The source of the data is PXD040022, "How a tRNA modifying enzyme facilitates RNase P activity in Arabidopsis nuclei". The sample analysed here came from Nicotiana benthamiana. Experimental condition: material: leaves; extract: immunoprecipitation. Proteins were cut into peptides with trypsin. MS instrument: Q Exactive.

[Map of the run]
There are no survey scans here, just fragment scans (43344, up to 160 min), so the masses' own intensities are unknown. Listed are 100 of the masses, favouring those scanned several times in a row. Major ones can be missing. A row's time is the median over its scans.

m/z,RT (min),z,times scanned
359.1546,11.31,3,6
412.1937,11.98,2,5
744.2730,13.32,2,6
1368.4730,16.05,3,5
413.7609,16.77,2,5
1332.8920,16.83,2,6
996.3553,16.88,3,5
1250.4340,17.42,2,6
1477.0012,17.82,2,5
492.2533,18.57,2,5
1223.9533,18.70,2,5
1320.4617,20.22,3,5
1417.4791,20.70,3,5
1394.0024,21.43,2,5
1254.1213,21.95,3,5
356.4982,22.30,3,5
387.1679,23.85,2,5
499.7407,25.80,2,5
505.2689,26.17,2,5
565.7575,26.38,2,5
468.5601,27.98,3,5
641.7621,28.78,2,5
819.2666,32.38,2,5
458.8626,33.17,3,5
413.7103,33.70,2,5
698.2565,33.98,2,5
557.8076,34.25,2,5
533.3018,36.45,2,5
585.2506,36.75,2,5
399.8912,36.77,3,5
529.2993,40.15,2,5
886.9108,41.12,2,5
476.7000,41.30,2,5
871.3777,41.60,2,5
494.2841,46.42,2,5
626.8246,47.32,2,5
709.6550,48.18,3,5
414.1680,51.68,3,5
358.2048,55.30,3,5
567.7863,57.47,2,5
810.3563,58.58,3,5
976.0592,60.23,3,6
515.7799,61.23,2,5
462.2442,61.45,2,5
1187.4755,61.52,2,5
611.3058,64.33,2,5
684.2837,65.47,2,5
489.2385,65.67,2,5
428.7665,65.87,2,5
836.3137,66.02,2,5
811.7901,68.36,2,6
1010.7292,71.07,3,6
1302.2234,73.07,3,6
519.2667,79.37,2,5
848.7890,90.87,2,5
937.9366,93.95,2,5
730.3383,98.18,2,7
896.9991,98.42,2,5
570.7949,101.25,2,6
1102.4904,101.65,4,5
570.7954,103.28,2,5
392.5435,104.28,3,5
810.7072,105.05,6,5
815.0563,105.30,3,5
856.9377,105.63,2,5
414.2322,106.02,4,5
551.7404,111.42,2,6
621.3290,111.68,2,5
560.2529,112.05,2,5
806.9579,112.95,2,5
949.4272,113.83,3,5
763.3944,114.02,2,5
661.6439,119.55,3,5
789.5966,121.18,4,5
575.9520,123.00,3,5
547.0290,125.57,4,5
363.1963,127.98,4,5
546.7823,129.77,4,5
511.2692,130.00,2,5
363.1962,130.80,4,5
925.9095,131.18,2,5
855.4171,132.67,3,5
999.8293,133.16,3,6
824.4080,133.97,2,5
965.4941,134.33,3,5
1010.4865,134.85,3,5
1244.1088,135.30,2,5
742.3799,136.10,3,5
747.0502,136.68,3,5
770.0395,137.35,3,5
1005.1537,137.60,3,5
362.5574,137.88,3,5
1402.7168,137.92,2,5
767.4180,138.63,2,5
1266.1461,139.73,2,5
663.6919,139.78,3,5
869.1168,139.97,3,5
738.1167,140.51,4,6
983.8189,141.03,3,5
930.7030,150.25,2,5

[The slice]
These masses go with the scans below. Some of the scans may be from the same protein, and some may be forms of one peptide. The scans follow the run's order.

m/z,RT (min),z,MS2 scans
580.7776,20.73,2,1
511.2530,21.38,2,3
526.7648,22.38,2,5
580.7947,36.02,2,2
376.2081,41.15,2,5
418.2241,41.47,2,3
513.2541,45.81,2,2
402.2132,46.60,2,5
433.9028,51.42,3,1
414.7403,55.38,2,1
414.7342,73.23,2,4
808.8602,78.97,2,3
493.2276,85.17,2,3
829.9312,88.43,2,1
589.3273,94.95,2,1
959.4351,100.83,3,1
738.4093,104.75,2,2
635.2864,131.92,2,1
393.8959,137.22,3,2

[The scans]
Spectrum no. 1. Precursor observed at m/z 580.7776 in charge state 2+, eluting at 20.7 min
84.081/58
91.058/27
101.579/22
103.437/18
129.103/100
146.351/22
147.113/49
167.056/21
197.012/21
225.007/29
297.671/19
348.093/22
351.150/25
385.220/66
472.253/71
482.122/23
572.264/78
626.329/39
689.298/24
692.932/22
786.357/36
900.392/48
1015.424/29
Possible identities:
* RLDSPGC(cam)NNK, confident, 99%
Source protein: Aspartyl protease family protein 2-like (LOC107791575, A0A1S3ZXT0, Nicotiana tabacum)
Fragment matches: y1-H2O = 129.103, p-NH3^2 = 572.264, b4 = 472.253, b3 = 385.220, imm K-NH3 = 84.081, y1 = 147.113, b8 = 900.392, b6 = 626.329, b7 = 786.357, y6 = 689.298

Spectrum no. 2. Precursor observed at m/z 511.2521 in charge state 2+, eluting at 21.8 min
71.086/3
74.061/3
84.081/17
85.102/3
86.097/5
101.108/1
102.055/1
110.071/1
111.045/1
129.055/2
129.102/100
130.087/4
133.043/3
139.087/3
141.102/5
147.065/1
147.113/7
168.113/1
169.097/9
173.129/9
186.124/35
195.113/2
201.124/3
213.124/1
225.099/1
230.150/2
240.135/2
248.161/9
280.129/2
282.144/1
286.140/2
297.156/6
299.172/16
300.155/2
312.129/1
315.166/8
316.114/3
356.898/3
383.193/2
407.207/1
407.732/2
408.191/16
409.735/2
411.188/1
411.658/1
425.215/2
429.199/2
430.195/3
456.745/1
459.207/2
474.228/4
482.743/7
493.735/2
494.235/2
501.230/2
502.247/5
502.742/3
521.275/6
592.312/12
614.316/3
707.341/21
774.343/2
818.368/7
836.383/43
Possible identities:
* GKEDALC(cam)TK, confident, 99%
Source protein: Mediator of RNA polymerase II transcription subunit 36a-like (LOC104225275, A0A1U7W5N2, Nicotiana sylvestris)
Fragment matches: y1-H2O = 129.102, y7 = 836.383, b2 = 186.124, y6 = 707.341, imm K-NH3 = 84.081, y3 = 408.191, y5 = 592.312, y2 = 248.161, b2-NH3 = 169.097, b3 = 315.166, y8^2 = 482.743, y1 = 147.113, y7-H2O = 818.368, b3-H2O = 297.156, y4 = 521.275, imm L/I = 86.097, p-H2O^2 = 502.247, y8-NH3^2 = 474.228, y1-NH3 = 130.087, internal-EDA = 316.114, imm C(cam) = 133.043, p-NH3^2 = 502.742, b4 = 430.195, imm T = 74.061, b6 = 614.316, b8-H2O^2 = 429.199, y2-H2O = 230.150, b7 = 774.343, internal-DAL = 300.155, b5 = 501.230, imm E = 102.055, imm K = 101.108, b2-H2O = 168.113

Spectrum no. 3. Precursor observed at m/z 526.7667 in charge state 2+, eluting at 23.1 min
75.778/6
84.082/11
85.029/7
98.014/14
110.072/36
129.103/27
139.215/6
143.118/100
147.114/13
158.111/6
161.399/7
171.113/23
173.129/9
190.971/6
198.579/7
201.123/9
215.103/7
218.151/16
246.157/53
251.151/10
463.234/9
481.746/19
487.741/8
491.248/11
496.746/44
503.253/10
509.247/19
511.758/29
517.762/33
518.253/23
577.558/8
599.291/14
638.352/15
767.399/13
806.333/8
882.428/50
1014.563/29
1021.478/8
Possible identities:
* AVDEYKEAK, probable, 95%
Source protein: 5-methyltetrahydropteroyltriglutamate--homocysteine S-methyltransferase (LOC104249971, A0A1U7YNZ6, Nicotiana sylvestris)
Fragment matches: a2 = 143.118, y7 = 882.428, p-H2O^2 = 517.762, y1-H2O = 129.103, p-NH3^2 = 518.253, b2 = 171.113, y2 = 218.151, y5 = 638.352, y1 = 147.114, y6 = 767.399, imm K-NH3 = 84.082, y8^2 = 491.248, y2-NH3 = 201.123, internal-VD = 215.103

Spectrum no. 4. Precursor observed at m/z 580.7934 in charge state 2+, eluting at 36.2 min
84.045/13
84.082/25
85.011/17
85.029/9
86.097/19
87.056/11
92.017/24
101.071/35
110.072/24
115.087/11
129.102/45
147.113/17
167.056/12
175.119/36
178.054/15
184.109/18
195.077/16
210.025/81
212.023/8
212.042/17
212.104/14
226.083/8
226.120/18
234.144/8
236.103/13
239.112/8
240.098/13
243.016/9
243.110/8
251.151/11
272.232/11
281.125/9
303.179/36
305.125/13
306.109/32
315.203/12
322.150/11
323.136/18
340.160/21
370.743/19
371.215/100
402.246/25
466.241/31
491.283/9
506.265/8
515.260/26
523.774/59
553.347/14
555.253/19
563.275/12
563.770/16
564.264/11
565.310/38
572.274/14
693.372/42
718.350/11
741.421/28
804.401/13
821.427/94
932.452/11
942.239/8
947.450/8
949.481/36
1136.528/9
Possible identities:
* NPQQQYVQR, confident, 99%
Source protein: RNA helicase (LOC107762362, A0A1S3X8T3, Nicotiana tabacum)
Fragment matches: y6 = 821.427, y8^2 = 523.774, y5 = 693.372, y4 = 565.310, y7 = 949.481, y2 = 303.179, y1 = 175.119, imm Q = 101.071, y8-NH3^2 = 515.260, y3 = 402.246, b3 = 340.160, b3-NH3 = 323.136, a2 = 184.109, b2-NH3 = 195.077, b2 = 212.104, p-NH3^2 = 572.274, imm Q-NH3 = 84.045, y6-NH3 = 804.401, b3-H2O = 322.150, y7-NH3 = 932.452, a1 = 87.056

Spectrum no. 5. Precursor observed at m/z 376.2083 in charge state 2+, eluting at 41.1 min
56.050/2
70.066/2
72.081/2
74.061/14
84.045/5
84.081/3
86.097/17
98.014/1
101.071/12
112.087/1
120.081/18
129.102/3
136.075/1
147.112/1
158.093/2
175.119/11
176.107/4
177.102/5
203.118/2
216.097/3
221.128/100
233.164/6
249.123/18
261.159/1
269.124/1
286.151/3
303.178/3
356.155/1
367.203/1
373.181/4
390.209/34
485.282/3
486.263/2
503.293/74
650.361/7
Possible identities:
* TFLGASR, probable, 85%
* TFGASIR, unlikely, 10%
Source protein: Cysteine protease (LOC107771814, B2CDE1, Nicotiana tabacum)
Fragment matches (best match): a2 = 221.128, y5 = 503.293, y4 = 390.209, imm F = 120.081, b2 = 249.123, imm L/I = 86.097, a1 = 74.061, y1 = 175.119, y6 = 650.361, internal-FL-CO = 233.164, y4-NH3 = 373.181, y5-H2O = 485.282, internal-GAS = 216.097, y1-NH3 = 158.093, y5-NH3 = 486.263, imm R-NH3 = 112.087, internal-FL = 261.159, p-H2O^2 = 367.203

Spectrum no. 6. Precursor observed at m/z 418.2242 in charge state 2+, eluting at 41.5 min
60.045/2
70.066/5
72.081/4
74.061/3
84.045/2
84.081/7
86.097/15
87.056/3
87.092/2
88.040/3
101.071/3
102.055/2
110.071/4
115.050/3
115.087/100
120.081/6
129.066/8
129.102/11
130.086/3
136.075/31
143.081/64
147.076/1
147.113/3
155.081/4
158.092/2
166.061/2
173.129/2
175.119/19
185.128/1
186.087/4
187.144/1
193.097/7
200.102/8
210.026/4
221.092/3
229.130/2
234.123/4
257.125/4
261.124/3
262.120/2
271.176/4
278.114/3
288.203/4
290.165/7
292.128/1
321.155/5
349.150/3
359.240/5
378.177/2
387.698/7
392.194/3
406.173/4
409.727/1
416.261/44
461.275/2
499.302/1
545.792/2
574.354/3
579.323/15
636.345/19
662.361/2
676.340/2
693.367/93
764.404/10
Possible identities:
* AAGGYGAIR, confident, 99%
Source protein: L-ascorbate oxidase homolog (LOC104231506, A0A1U7X7F1, Nicotiana sylvestris)
Fragment matches: a2 = 115.087, y7 = 693.367, b2 = 143.081, y4 = 416.261, imm Y = 136.075, y6 = 636.345, y1 = 175.119, y5 = 579.323, imm L/I = 86.097, y8 = 764.404, internal-AG = 129.066, b3 = 200.102, y5^2 = 290.165, internal-GY-CO = 193.097, y3 = 359.240, y2 = 288.203, internal-AGG = 186.087, y2-NH3 = 271.176, b4 = 257.125, internal-AGGY = 349.150, internal-AG-CO = 101.071, internal-GGY = 278.114, internal-GG = 115.050, internal-GG-CO = 87.056, internal-GY = 221.092, y1-NH3 = 158.092, a4 = 229.130, y7-NH3 = 676.340, internal-YGA = 292.128, internal-AI = 185.128

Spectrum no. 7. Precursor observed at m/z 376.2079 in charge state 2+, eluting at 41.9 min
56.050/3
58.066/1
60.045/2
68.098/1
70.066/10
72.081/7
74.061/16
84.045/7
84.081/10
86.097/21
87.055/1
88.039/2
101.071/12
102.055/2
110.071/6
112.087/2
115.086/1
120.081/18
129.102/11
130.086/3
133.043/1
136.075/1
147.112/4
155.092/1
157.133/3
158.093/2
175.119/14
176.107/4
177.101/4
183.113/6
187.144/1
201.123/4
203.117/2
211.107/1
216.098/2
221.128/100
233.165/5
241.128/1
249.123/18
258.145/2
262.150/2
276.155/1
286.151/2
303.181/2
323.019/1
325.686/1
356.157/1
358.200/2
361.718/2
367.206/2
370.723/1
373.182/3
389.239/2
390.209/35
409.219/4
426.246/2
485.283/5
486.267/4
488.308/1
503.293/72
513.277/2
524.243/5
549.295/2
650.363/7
Same precursor as scan 5. The peaks in common include that scan's b2, y1, y4, y5 and y6.
Possible identities:
* TFLGASR, confident, 99%
Source protein: Cysteine protease (LOC107771814, B2CDE1, Nicotiana tabacum)
Fragment matches: a2 = 221.128, y5 = 503.293, y4 = 390.209, imm L/I = 86.097, imm F = 120.081, b2 = 249.123, a1 = 74.061, y1 = 175.119, y6 = 650.363, y5-H2O = 485.283, y5-NH3 = 486.267, y4-NH3 = 373.182, imm R-NH3 = 112.087, y1-NH3 = 158.093, imm S = 60.045, y2 = 262.150, internal-GAS = 216.098, p-H2O^2 = 367.206, y6^2 = 325.686

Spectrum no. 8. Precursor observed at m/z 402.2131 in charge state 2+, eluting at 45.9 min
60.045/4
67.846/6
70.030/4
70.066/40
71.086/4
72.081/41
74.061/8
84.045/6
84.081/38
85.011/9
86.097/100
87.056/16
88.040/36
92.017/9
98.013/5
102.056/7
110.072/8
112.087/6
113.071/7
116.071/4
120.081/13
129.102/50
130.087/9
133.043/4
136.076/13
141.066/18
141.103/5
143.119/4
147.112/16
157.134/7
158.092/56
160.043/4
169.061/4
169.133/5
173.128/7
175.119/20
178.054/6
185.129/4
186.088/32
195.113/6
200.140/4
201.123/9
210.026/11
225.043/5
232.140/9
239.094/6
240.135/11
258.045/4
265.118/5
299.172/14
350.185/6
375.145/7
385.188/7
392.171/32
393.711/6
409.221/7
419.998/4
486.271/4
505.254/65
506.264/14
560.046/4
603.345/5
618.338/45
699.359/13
Possible identities:
* NALLC(cam)GR, confident, 98%
Source protein: L-ascorbate oxidase homolog (LOC104231506, A0A1U7X7F1, Nicotiana sylvestris)
Fragment matches: imm L/I = 86.097, y4 = 505.254, a2 = 158.092, y5 = 618.338, b2 = 186.088, y3 = 392.171, y1 = 175.119, a1 = 87.056, b3 = 299.172, y2 = 232.140, internal-AL-CO = 157.134, y3-NH3 = 375.145, imm R-NH3 = 112.087, imm C(cam) = 133.043, internal-AL = 185.129, b2-NH3 = 169.061

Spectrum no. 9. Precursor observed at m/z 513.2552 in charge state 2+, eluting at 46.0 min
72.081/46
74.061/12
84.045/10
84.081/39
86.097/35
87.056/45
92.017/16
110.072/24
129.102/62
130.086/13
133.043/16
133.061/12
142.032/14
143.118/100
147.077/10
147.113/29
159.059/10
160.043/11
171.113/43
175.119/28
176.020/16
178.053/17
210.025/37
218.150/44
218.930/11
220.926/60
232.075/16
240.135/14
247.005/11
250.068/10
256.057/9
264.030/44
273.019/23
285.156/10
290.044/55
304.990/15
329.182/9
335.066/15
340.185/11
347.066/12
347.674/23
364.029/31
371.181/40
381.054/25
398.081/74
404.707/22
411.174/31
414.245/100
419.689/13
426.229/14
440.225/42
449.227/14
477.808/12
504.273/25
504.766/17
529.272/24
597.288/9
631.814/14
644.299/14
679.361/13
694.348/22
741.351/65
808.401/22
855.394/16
Possible identities:
* GINPDDPAAR, probable, 95%
Source protein: Uncharacterized protein LOC104212117 isoform X1 (LOC104212117, A0A1U7UU80, Nicotiana sylvestris)
Fragment matches: a2 = 143.118, y4 = 414.245, y7 = 741.351, imm N = 87.056, b2 = 171.113, y7^2 = 371.181, imm L/I = 86.097, y1 = 175.119, y5 = 529.272, y8 = 855.394, y6 = 644.299, internal-PAA = 240.135, y8-NH3^2 = 419.689, b3 = 285.156

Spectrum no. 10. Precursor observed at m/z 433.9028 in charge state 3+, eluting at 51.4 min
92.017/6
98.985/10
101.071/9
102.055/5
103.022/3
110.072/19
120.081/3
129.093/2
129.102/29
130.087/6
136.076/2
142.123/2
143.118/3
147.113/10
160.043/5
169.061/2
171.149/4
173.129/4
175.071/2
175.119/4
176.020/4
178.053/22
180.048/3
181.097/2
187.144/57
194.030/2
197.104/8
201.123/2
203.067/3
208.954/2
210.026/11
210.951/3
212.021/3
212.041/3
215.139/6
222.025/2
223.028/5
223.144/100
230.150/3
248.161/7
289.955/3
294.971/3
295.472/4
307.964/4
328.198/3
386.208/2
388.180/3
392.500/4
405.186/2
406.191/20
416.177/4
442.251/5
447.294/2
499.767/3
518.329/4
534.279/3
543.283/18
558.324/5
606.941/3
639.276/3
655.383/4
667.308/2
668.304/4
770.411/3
Possible identities:
* TISDLDHAAKTK, confident, 99%
Source protein: 16 kDa subunit of oxygen evolving system of photosystem II (LOC104238927, A0A1U7XQ53, Nicotiana sylvestris)
Fragment matches: a2 = 187.144, y1-H2O = 129.102, imm H = 110.072, y10^2 = 543.283, y1 = 147.113, y2 = 248.161, b2 = 215.139, y1-NH3 = 130.087, y8^2 = 442.251, y5 = 518.329, y6 = 655.383, y9^2 = 499.767, y10-H2O^2 = 534.279, y6^2 = 328.198, y7 = 770.411, y2-H2O = 230.150, y4 = 447.294

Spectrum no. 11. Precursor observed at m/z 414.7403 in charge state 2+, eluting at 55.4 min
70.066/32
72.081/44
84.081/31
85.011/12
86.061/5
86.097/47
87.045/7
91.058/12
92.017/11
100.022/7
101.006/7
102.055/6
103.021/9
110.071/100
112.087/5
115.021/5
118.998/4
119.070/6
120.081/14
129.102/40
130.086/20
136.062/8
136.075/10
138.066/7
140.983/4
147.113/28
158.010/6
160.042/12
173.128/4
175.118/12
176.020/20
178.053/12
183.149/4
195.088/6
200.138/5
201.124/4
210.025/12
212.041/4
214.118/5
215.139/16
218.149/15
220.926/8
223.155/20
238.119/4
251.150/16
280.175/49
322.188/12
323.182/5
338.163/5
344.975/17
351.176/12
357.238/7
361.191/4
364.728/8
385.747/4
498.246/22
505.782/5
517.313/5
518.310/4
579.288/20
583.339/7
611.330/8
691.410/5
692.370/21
Possible identities:
* HGGVFIAK, confident, 99%
Source protein: Mediator of RNA polymerase II transcription subunit 36a-like (LOC104225275, A0A1U7W5N2, Nicotiana sylvestris)
Fragment matches: imm H = 110.071, imm L/I = 86.097, imm V = 72.081, y1-H2O = 129.102, imm K-NH3 = 84.081, y1 = 147.113, b5 = 498.246, y1-NH3 = 130.086, y2 = 218.149, imm F = 120.081, b4 = 351.176, b6 = 611.330, a6 = 583.339, b2 = 195.088, internal-GGV = 214.118, y7 = 691.410, a4 = 323.182, y2-H2O = 200.138, y2-NH3 = 201.124

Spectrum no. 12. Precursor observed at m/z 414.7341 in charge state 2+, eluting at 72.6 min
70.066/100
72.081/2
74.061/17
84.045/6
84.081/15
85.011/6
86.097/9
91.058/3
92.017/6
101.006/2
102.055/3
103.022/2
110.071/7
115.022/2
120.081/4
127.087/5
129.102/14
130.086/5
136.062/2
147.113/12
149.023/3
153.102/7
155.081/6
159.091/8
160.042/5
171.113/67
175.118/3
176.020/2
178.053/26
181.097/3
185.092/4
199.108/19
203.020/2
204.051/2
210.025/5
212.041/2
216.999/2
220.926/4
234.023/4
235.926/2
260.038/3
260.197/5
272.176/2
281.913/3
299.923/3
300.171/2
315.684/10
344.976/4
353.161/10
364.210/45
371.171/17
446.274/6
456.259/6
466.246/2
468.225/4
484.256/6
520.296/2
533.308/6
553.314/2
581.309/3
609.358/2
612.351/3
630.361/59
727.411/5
Possible identities:
* TPPSWLK, confident, 99%
Source protein: 40S ribosomal protein S13 (LOC104230774, A0A1U7WXB7, Nicotiana sylvestris)
Fragment matches: imm P = 70.066, a2 = 171.113, y5 = 630.361, y6^2 = 364.210, b2 = 199.108, a1 = 74.061, internal-PSW = 371.171, imm K-NH3 = 84.081, y1-H2O = 129.102, y1 = 147.113, internal-PSW-H2O = 353.161, y5^2 = 315.684, imm L/I = 86.097, imm W = 159.091, y3 = 446.274, y4 = 533.308, internal-PSWL = 484.256, y6 = 727.411, y1-NH3 = 130.086, y2 = 260.197, internal-PPSW = 468.225, internal-PS = 185.092, internal-PPSWL = 581.309, y5-H2O = 612.351, b2-H2O = 181.097, internal-WL-CO = 272.176, internal-WL = 300.171

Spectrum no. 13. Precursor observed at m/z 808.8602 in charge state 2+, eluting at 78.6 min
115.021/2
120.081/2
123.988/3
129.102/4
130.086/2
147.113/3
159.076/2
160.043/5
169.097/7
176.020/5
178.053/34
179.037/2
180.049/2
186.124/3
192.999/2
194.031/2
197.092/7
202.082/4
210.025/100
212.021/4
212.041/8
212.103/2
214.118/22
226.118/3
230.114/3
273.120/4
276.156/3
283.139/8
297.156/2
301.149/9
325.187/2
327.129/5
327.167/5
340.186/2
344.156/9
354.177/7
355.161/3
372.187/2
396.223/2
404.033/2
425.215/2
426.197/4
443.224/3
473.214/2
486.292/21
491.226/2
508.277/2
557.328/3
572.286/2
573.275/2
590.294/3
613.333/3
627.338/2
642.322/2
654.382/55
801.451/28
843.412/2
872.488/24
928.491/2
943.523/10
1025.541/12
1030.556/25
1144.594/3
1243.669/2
Possible identities: no reliable match

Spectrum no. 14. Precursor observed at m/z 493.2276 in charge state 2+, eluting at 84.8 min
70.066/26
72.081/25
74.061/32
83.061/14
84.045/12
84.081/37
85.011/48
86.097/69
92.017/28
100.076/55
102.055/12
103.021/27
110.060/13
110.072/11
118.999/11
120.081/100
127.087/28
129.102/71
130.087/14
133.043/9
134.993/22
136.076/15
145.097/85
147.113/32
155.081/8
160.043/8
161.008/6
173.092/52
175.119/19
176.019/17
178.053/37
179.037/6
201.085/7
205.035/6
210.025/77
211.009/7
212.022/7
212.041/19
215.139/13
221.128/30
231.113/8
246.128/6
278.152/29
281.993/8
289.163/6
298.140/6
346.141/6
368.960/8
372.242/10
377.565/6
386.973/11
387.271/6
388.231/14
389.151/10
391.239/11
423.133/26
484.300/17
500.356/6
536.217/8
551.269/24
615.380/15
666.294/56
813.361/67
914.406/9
Possible identities:
* ATFDC(cam)LMK, confident, 99%
Source protein: Small ribosomal subunit protein uS5 (LOC104243561, A0A1U7Y544, Nicotiana sylvestris)
Fragment matches: imm F = 120.081, a2 = 145.097, y1-H2O = 129.102, imm L/I = 86.097, y6 = 813.361, y5 = 666.294, b2 = 173.092, imm K-NH3 = 84.081, imm T = 74.061, y1 = 147.113, y2 = 278.152, internal-FDC(cam) = 423.133, y4 = 551.269, y1-NH3 = 130.087, y3 = 391.239, internal-DC(cam)L = 389.151, imm C(cam) = 133.043, y7 = 914.406, internal-FDC(cam)L = 536.217, b2-H2O = 155.081

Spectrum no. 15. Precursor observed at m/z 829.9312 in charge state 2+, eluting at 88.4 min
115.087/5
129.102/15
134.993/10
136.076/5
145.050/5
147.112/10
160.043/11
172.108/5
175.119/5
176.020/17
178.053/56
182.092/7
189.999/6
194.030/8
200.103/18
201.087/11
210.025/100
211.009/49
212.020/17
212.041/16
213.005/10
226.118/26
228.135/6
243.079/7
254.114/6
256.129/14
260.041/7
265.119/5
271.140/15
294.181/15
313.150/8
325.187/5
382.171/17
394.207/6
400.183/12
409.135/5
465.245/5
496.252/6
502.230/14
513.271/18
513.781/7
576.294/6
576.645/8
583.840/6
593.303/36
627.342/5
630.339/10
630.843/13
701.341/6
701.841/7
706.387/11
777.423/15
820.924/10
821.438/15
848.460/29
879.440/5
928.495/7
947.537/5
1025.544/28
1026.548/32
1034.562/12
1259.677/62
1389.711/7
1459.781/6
Possible identities:
* QAAEPQAVASLPTYGR, confident, 98%
Source protein: 40S ribosomal protein S17 (LOC104242153, A0A1U7XTU7, Nicotiana sylvestris)
Fragment matches: y12 = 1259.677, y5 = 593.303, b2 = 200.103, b4-H2O = 382.171, b3 = 271.140, y12^2 isotope = 630.843, y10 = 1034.562, b4 = 400.183, y6 = 706.387, y12^2 = 630.339, p-H2O^2 = 820.924, b2-H2O = 182.092, b3-NH3 = 254.114, y4 = 496.252, y1 = 175.119, a2 = 172.108, imm Y = 136.076

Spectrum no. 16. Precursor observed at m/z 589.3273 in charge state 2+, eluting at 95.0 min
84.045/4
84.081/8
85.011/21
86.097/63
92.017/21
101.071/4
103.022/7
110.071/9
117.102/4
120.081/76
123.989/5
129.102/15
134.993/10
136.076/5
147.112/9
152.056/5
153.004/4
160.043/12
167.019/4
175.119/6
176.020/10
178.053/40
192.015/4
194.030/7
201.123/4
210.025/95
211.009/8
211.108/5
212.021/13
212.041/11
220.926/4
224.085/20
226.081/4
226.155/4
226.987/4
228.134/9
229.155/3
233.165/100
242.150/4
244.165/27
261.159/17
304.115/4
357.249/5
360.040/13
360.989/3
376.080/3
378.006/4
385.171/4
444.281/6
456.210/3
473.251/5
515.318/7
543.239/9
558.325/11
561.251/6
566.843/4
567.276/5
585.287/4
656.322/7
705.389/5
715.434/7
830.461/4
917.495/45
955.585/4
Possible identities:
* FISDTVASLPK, confident, 99%
Source protein: Eukaryotic translation initiation factor 3 subunit F (LOC104238454, A0A1U7XNB6, Nicotiana sylvestris)
Fragment matches: a2 = 233.165, imm F = 120.081, imm L/I = 86.097, y9 = 917.495, y2 = 244.165, b2 = 261.159, y1-H2O = 129.102, y1 = 147.112, imm K-NH3 = 84.081, y5 = 515.318, y7 = 715.434, y4 = 444.281, y3 = 357.249, internal-SDT = 304.115, y2-H2O = 226.155, y8 = 830.461, internal-IS = 201.123

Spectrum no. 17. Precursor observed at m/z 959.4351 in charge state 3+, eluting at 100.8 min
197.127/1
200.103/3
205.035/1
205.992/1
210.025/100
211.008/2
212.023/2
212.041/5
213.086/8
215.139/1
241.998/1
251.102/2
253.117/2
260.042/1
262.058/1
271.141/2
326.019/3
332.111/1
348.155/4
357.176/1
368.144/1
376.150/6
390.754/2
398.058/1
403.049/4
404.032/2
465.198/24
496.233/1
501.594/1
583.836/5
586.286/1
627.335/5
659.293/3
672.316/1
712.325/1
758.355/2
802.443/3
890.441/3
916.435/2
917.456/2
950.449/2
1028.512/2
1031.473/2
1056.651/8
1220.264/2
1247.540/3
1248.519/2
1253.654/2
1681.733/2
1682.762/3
Possible identities: none found

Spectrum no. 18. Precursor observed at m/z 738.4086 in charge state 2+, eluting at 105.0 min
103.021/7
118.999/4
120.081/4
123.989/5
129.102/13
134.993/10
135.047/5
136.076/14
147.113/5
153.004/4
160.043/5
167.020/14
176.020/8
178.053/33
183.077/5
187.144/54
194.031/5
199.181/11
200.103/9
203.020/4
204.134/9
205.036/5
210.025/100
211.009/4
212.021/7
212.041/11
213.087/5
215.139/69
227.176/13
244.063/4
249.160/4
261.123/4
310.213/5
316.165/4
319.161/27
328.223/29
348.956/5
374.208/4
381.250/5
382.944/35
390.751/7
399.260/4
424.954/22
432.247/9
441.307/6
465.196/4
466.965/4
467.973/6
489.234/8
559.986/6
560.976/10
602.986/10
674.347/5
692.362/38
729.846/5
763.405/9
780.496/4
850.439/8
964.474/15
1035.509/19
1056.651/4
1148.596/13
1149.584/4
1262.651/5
Possible identities:
* TIILANSAPYIN(deam)GK, confident, 99%
Source protein: L-ascorbate oxidase homolog (LOC104231506, A0A1U7X7F1, Nicotiana sylvestris)
Fragment matches: b2 = 215.139, a2 = 187.144, y6 = 692.362, b3 = 328.223, y3 = 319.161, y10 = 1035.509, y9 = 964.474, imm Y = 136.076, y1-H2O = 129.102, y11 = 1148.596, internal-II = 227.176, internal-II-CO = 199.181, y7 = 763.405, y2 = 204.134, y4 = 432.247, internal-PYIN(deam) = 489.234, b4 = 441.307, y1 = 147.113, b3-H2O = 310.213, internal-PYI = 374.208, internal-PY = 261.123

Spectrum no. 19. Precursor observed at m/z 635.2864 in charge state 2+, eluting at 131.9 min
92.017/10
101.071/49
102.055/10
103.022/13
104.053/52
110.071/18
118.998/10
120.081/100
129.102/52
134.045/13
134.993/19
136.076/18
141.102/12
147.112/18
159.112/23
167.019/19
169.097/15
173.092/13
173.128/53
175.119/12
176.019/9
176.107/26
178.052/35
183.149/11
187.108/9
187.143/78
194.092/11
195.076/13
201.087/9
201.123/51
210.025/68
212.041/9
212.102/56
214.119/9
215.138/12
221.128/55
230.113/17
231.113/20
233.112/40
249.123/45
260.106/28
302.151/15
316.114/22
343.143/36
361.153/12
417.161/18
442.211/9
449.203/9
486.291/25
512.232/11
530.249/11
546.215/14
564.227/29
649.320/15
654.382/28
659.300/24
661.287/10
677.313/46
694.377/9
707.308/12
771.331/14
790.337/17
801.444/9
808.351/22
Possible identities:
* FTAEDIMQTVD, confident, 99%
Source protein: 60S ribosomal protein L26-1-like (LOC104221204, A0A1U7W781, Nicotiana sylvestris)
Fragment matches: imm F = 120.081, a2 = 221.128, imm M = 104.053, imm Q = 101.071, b6 = 677.313, b2 = 249.123, y2 = 233.112, internal-MQT-H2O = 343.143, b5 = 564.227, b6-H2O = 659.300, internal-AED = 316.114, b7 = 808.351, b2-H2O = 231.113, internal-TAED = 417.161, b7-H2O = 790.337, b3-H2O = 302.151, a6 = 649.320, b5-H2O = 546.215, y1 = 134.045, internal-MQT = 361.153, imm E = 102.055, b4 = 449.203

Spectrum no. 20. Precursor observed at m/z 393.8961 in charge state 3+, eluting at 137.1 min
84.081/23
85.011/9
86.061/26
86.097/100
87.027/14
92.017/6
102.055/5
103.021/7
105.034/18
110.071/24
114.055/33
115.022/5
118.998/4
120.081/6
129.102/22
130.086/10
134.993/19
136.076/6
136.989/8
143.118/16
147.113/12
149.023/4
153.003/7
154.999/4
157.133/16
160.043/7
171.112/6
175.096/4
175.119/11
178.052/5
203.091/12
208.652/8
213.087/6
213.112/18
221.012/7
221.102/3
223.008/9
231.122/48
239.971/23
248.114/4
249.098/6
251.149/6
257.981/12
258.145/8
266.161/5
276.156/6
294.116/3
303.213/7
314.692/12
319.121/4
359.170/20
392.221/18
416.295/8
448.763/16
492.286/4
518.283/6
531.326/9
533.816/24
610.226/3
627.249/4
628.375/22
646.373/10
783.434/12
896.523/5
Possible identities:
* (ac)-AGIIHKIEEK, confident, 99%
Source protein: DNA topoisomerase 1 (LOC104238721, A0A1U7XX14, Nicotiana sylvestris)
Fragment matches: imm L/I = 86.097, b1 = 114.055, a1 = 86.061, y9^2 = 533.816, imm H = 110.071, imm K-NH3 = 84.081, y1-H2O = 129.102, y6^2 = 392.221, internal-GI-CO = 143.118, y7^2 = 448.763, y6 = 783.434, y1 = 147.113, y5 = 646.373, y1-NH3 = 130.086, y2-H2O = 258.145, internal-GI = 171.112, internal-IH = 251.149, y4 = 518.283, y2 = 276.156, y7 = 896.523, imm E = 102.055, internal-HK = 266.161

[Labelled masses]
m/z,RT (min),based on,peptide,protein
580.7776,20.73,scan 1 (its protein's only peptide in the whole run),RLDSPGC(cam)NNK,Aspartyl protease family protein 2-like (A0A1S3ZXT0) (rests on one peptide)
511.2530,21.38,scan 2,GKEDALC(cam)TK,Mediator of RNA polymerase II transcription subunit 36a-like (A0A1U7W5N2)
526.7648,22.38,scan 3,AVDEYKEAK,5-methyltetrahydropteroyltriglutamate--homocysteine S-methyltransferase (A0A1U7YNZ6)
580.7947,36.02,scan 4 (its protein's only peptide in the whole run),NPQQQYVQR,RNA helicase (A0A1S3X8T3) (rests on one peptide)
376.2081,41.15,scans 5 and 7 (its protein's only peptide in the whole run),TFLGASR,Cysteine protease (B2CDE1) (rests on one peptide)
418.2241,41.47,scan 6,AAGGYGAIR,L-ascorbate oxidase homolog (A0A1U7X7F1)
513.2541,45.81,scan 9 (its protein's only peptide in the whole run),GINPDDPAAR,Uncharacterized protein LOC104212117 isoform X1 (A0A1U7UU80) (rests on one peptide)
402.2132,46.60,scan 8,NALLC(cam)GR,L-ascorbate oxidase homolog (A0A1U7X7F1)
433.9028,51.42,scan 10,TISDLDHAAKTK,16 kDa subunit of oxygen evolving system of photosystem II (A0A1U7XQ53)
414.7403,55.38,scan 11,HGGVFIAK,Mediator of RNA polymerase II transcription subunit 36a-like (A0A1U7W5N2)
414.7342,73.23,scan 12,TPPSWLK,40S ribosomal protein S13 (A0A1U7WXB7)
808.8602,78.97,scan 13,unknown,-
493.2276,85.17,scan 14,ATFDC(cam)LMK,Small ribosomal subunit protein uS5 (A0A1U7Y544)
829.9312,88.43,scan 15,QAAEPQAVASLPTYGR,40S ribosomal protein S17 (A0A1U7XTU7)
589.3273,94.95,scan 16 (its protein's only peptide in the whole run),FISDTVASLPK,Eukaryotic translation initiation factor 3 subunit F (A0A1U7XNB6) (rests on one peptide)
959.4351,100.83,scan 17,unknown,-
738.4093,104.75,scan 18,TIILANSAPYIN(deam)GK,L-ascorbate oxidase homolog (A0A1U7X7F1)
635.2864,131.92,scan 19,FTAEDIMQTVD,60S ribosomal protein L26-1-like (A0A1U7W781)
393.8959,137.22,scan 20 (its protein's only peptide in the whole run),(ac)-AGIIHKIEEK,DNA topoisomerase 1 (A0A1U7XX14) (rests on one peptide)

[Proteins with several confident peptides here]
- Scans 2 and 11: 2 peptides of Mediator of RNA polymerase II transcription subunit 36a-like (LOC104225275, A0A1U7W5N2, Nicotiana sylvestris). These scans cover residues 83-99 of its 314 residues.
- Scans 6, 8 and 18: 3 peptides of L-ascorbate oxidase homolog (LOC104231506, A0A1U7X7F1, Nicotiana sylvestris). These scans cover residues 137-145, 352-365 and 529-535 of its 544 residues.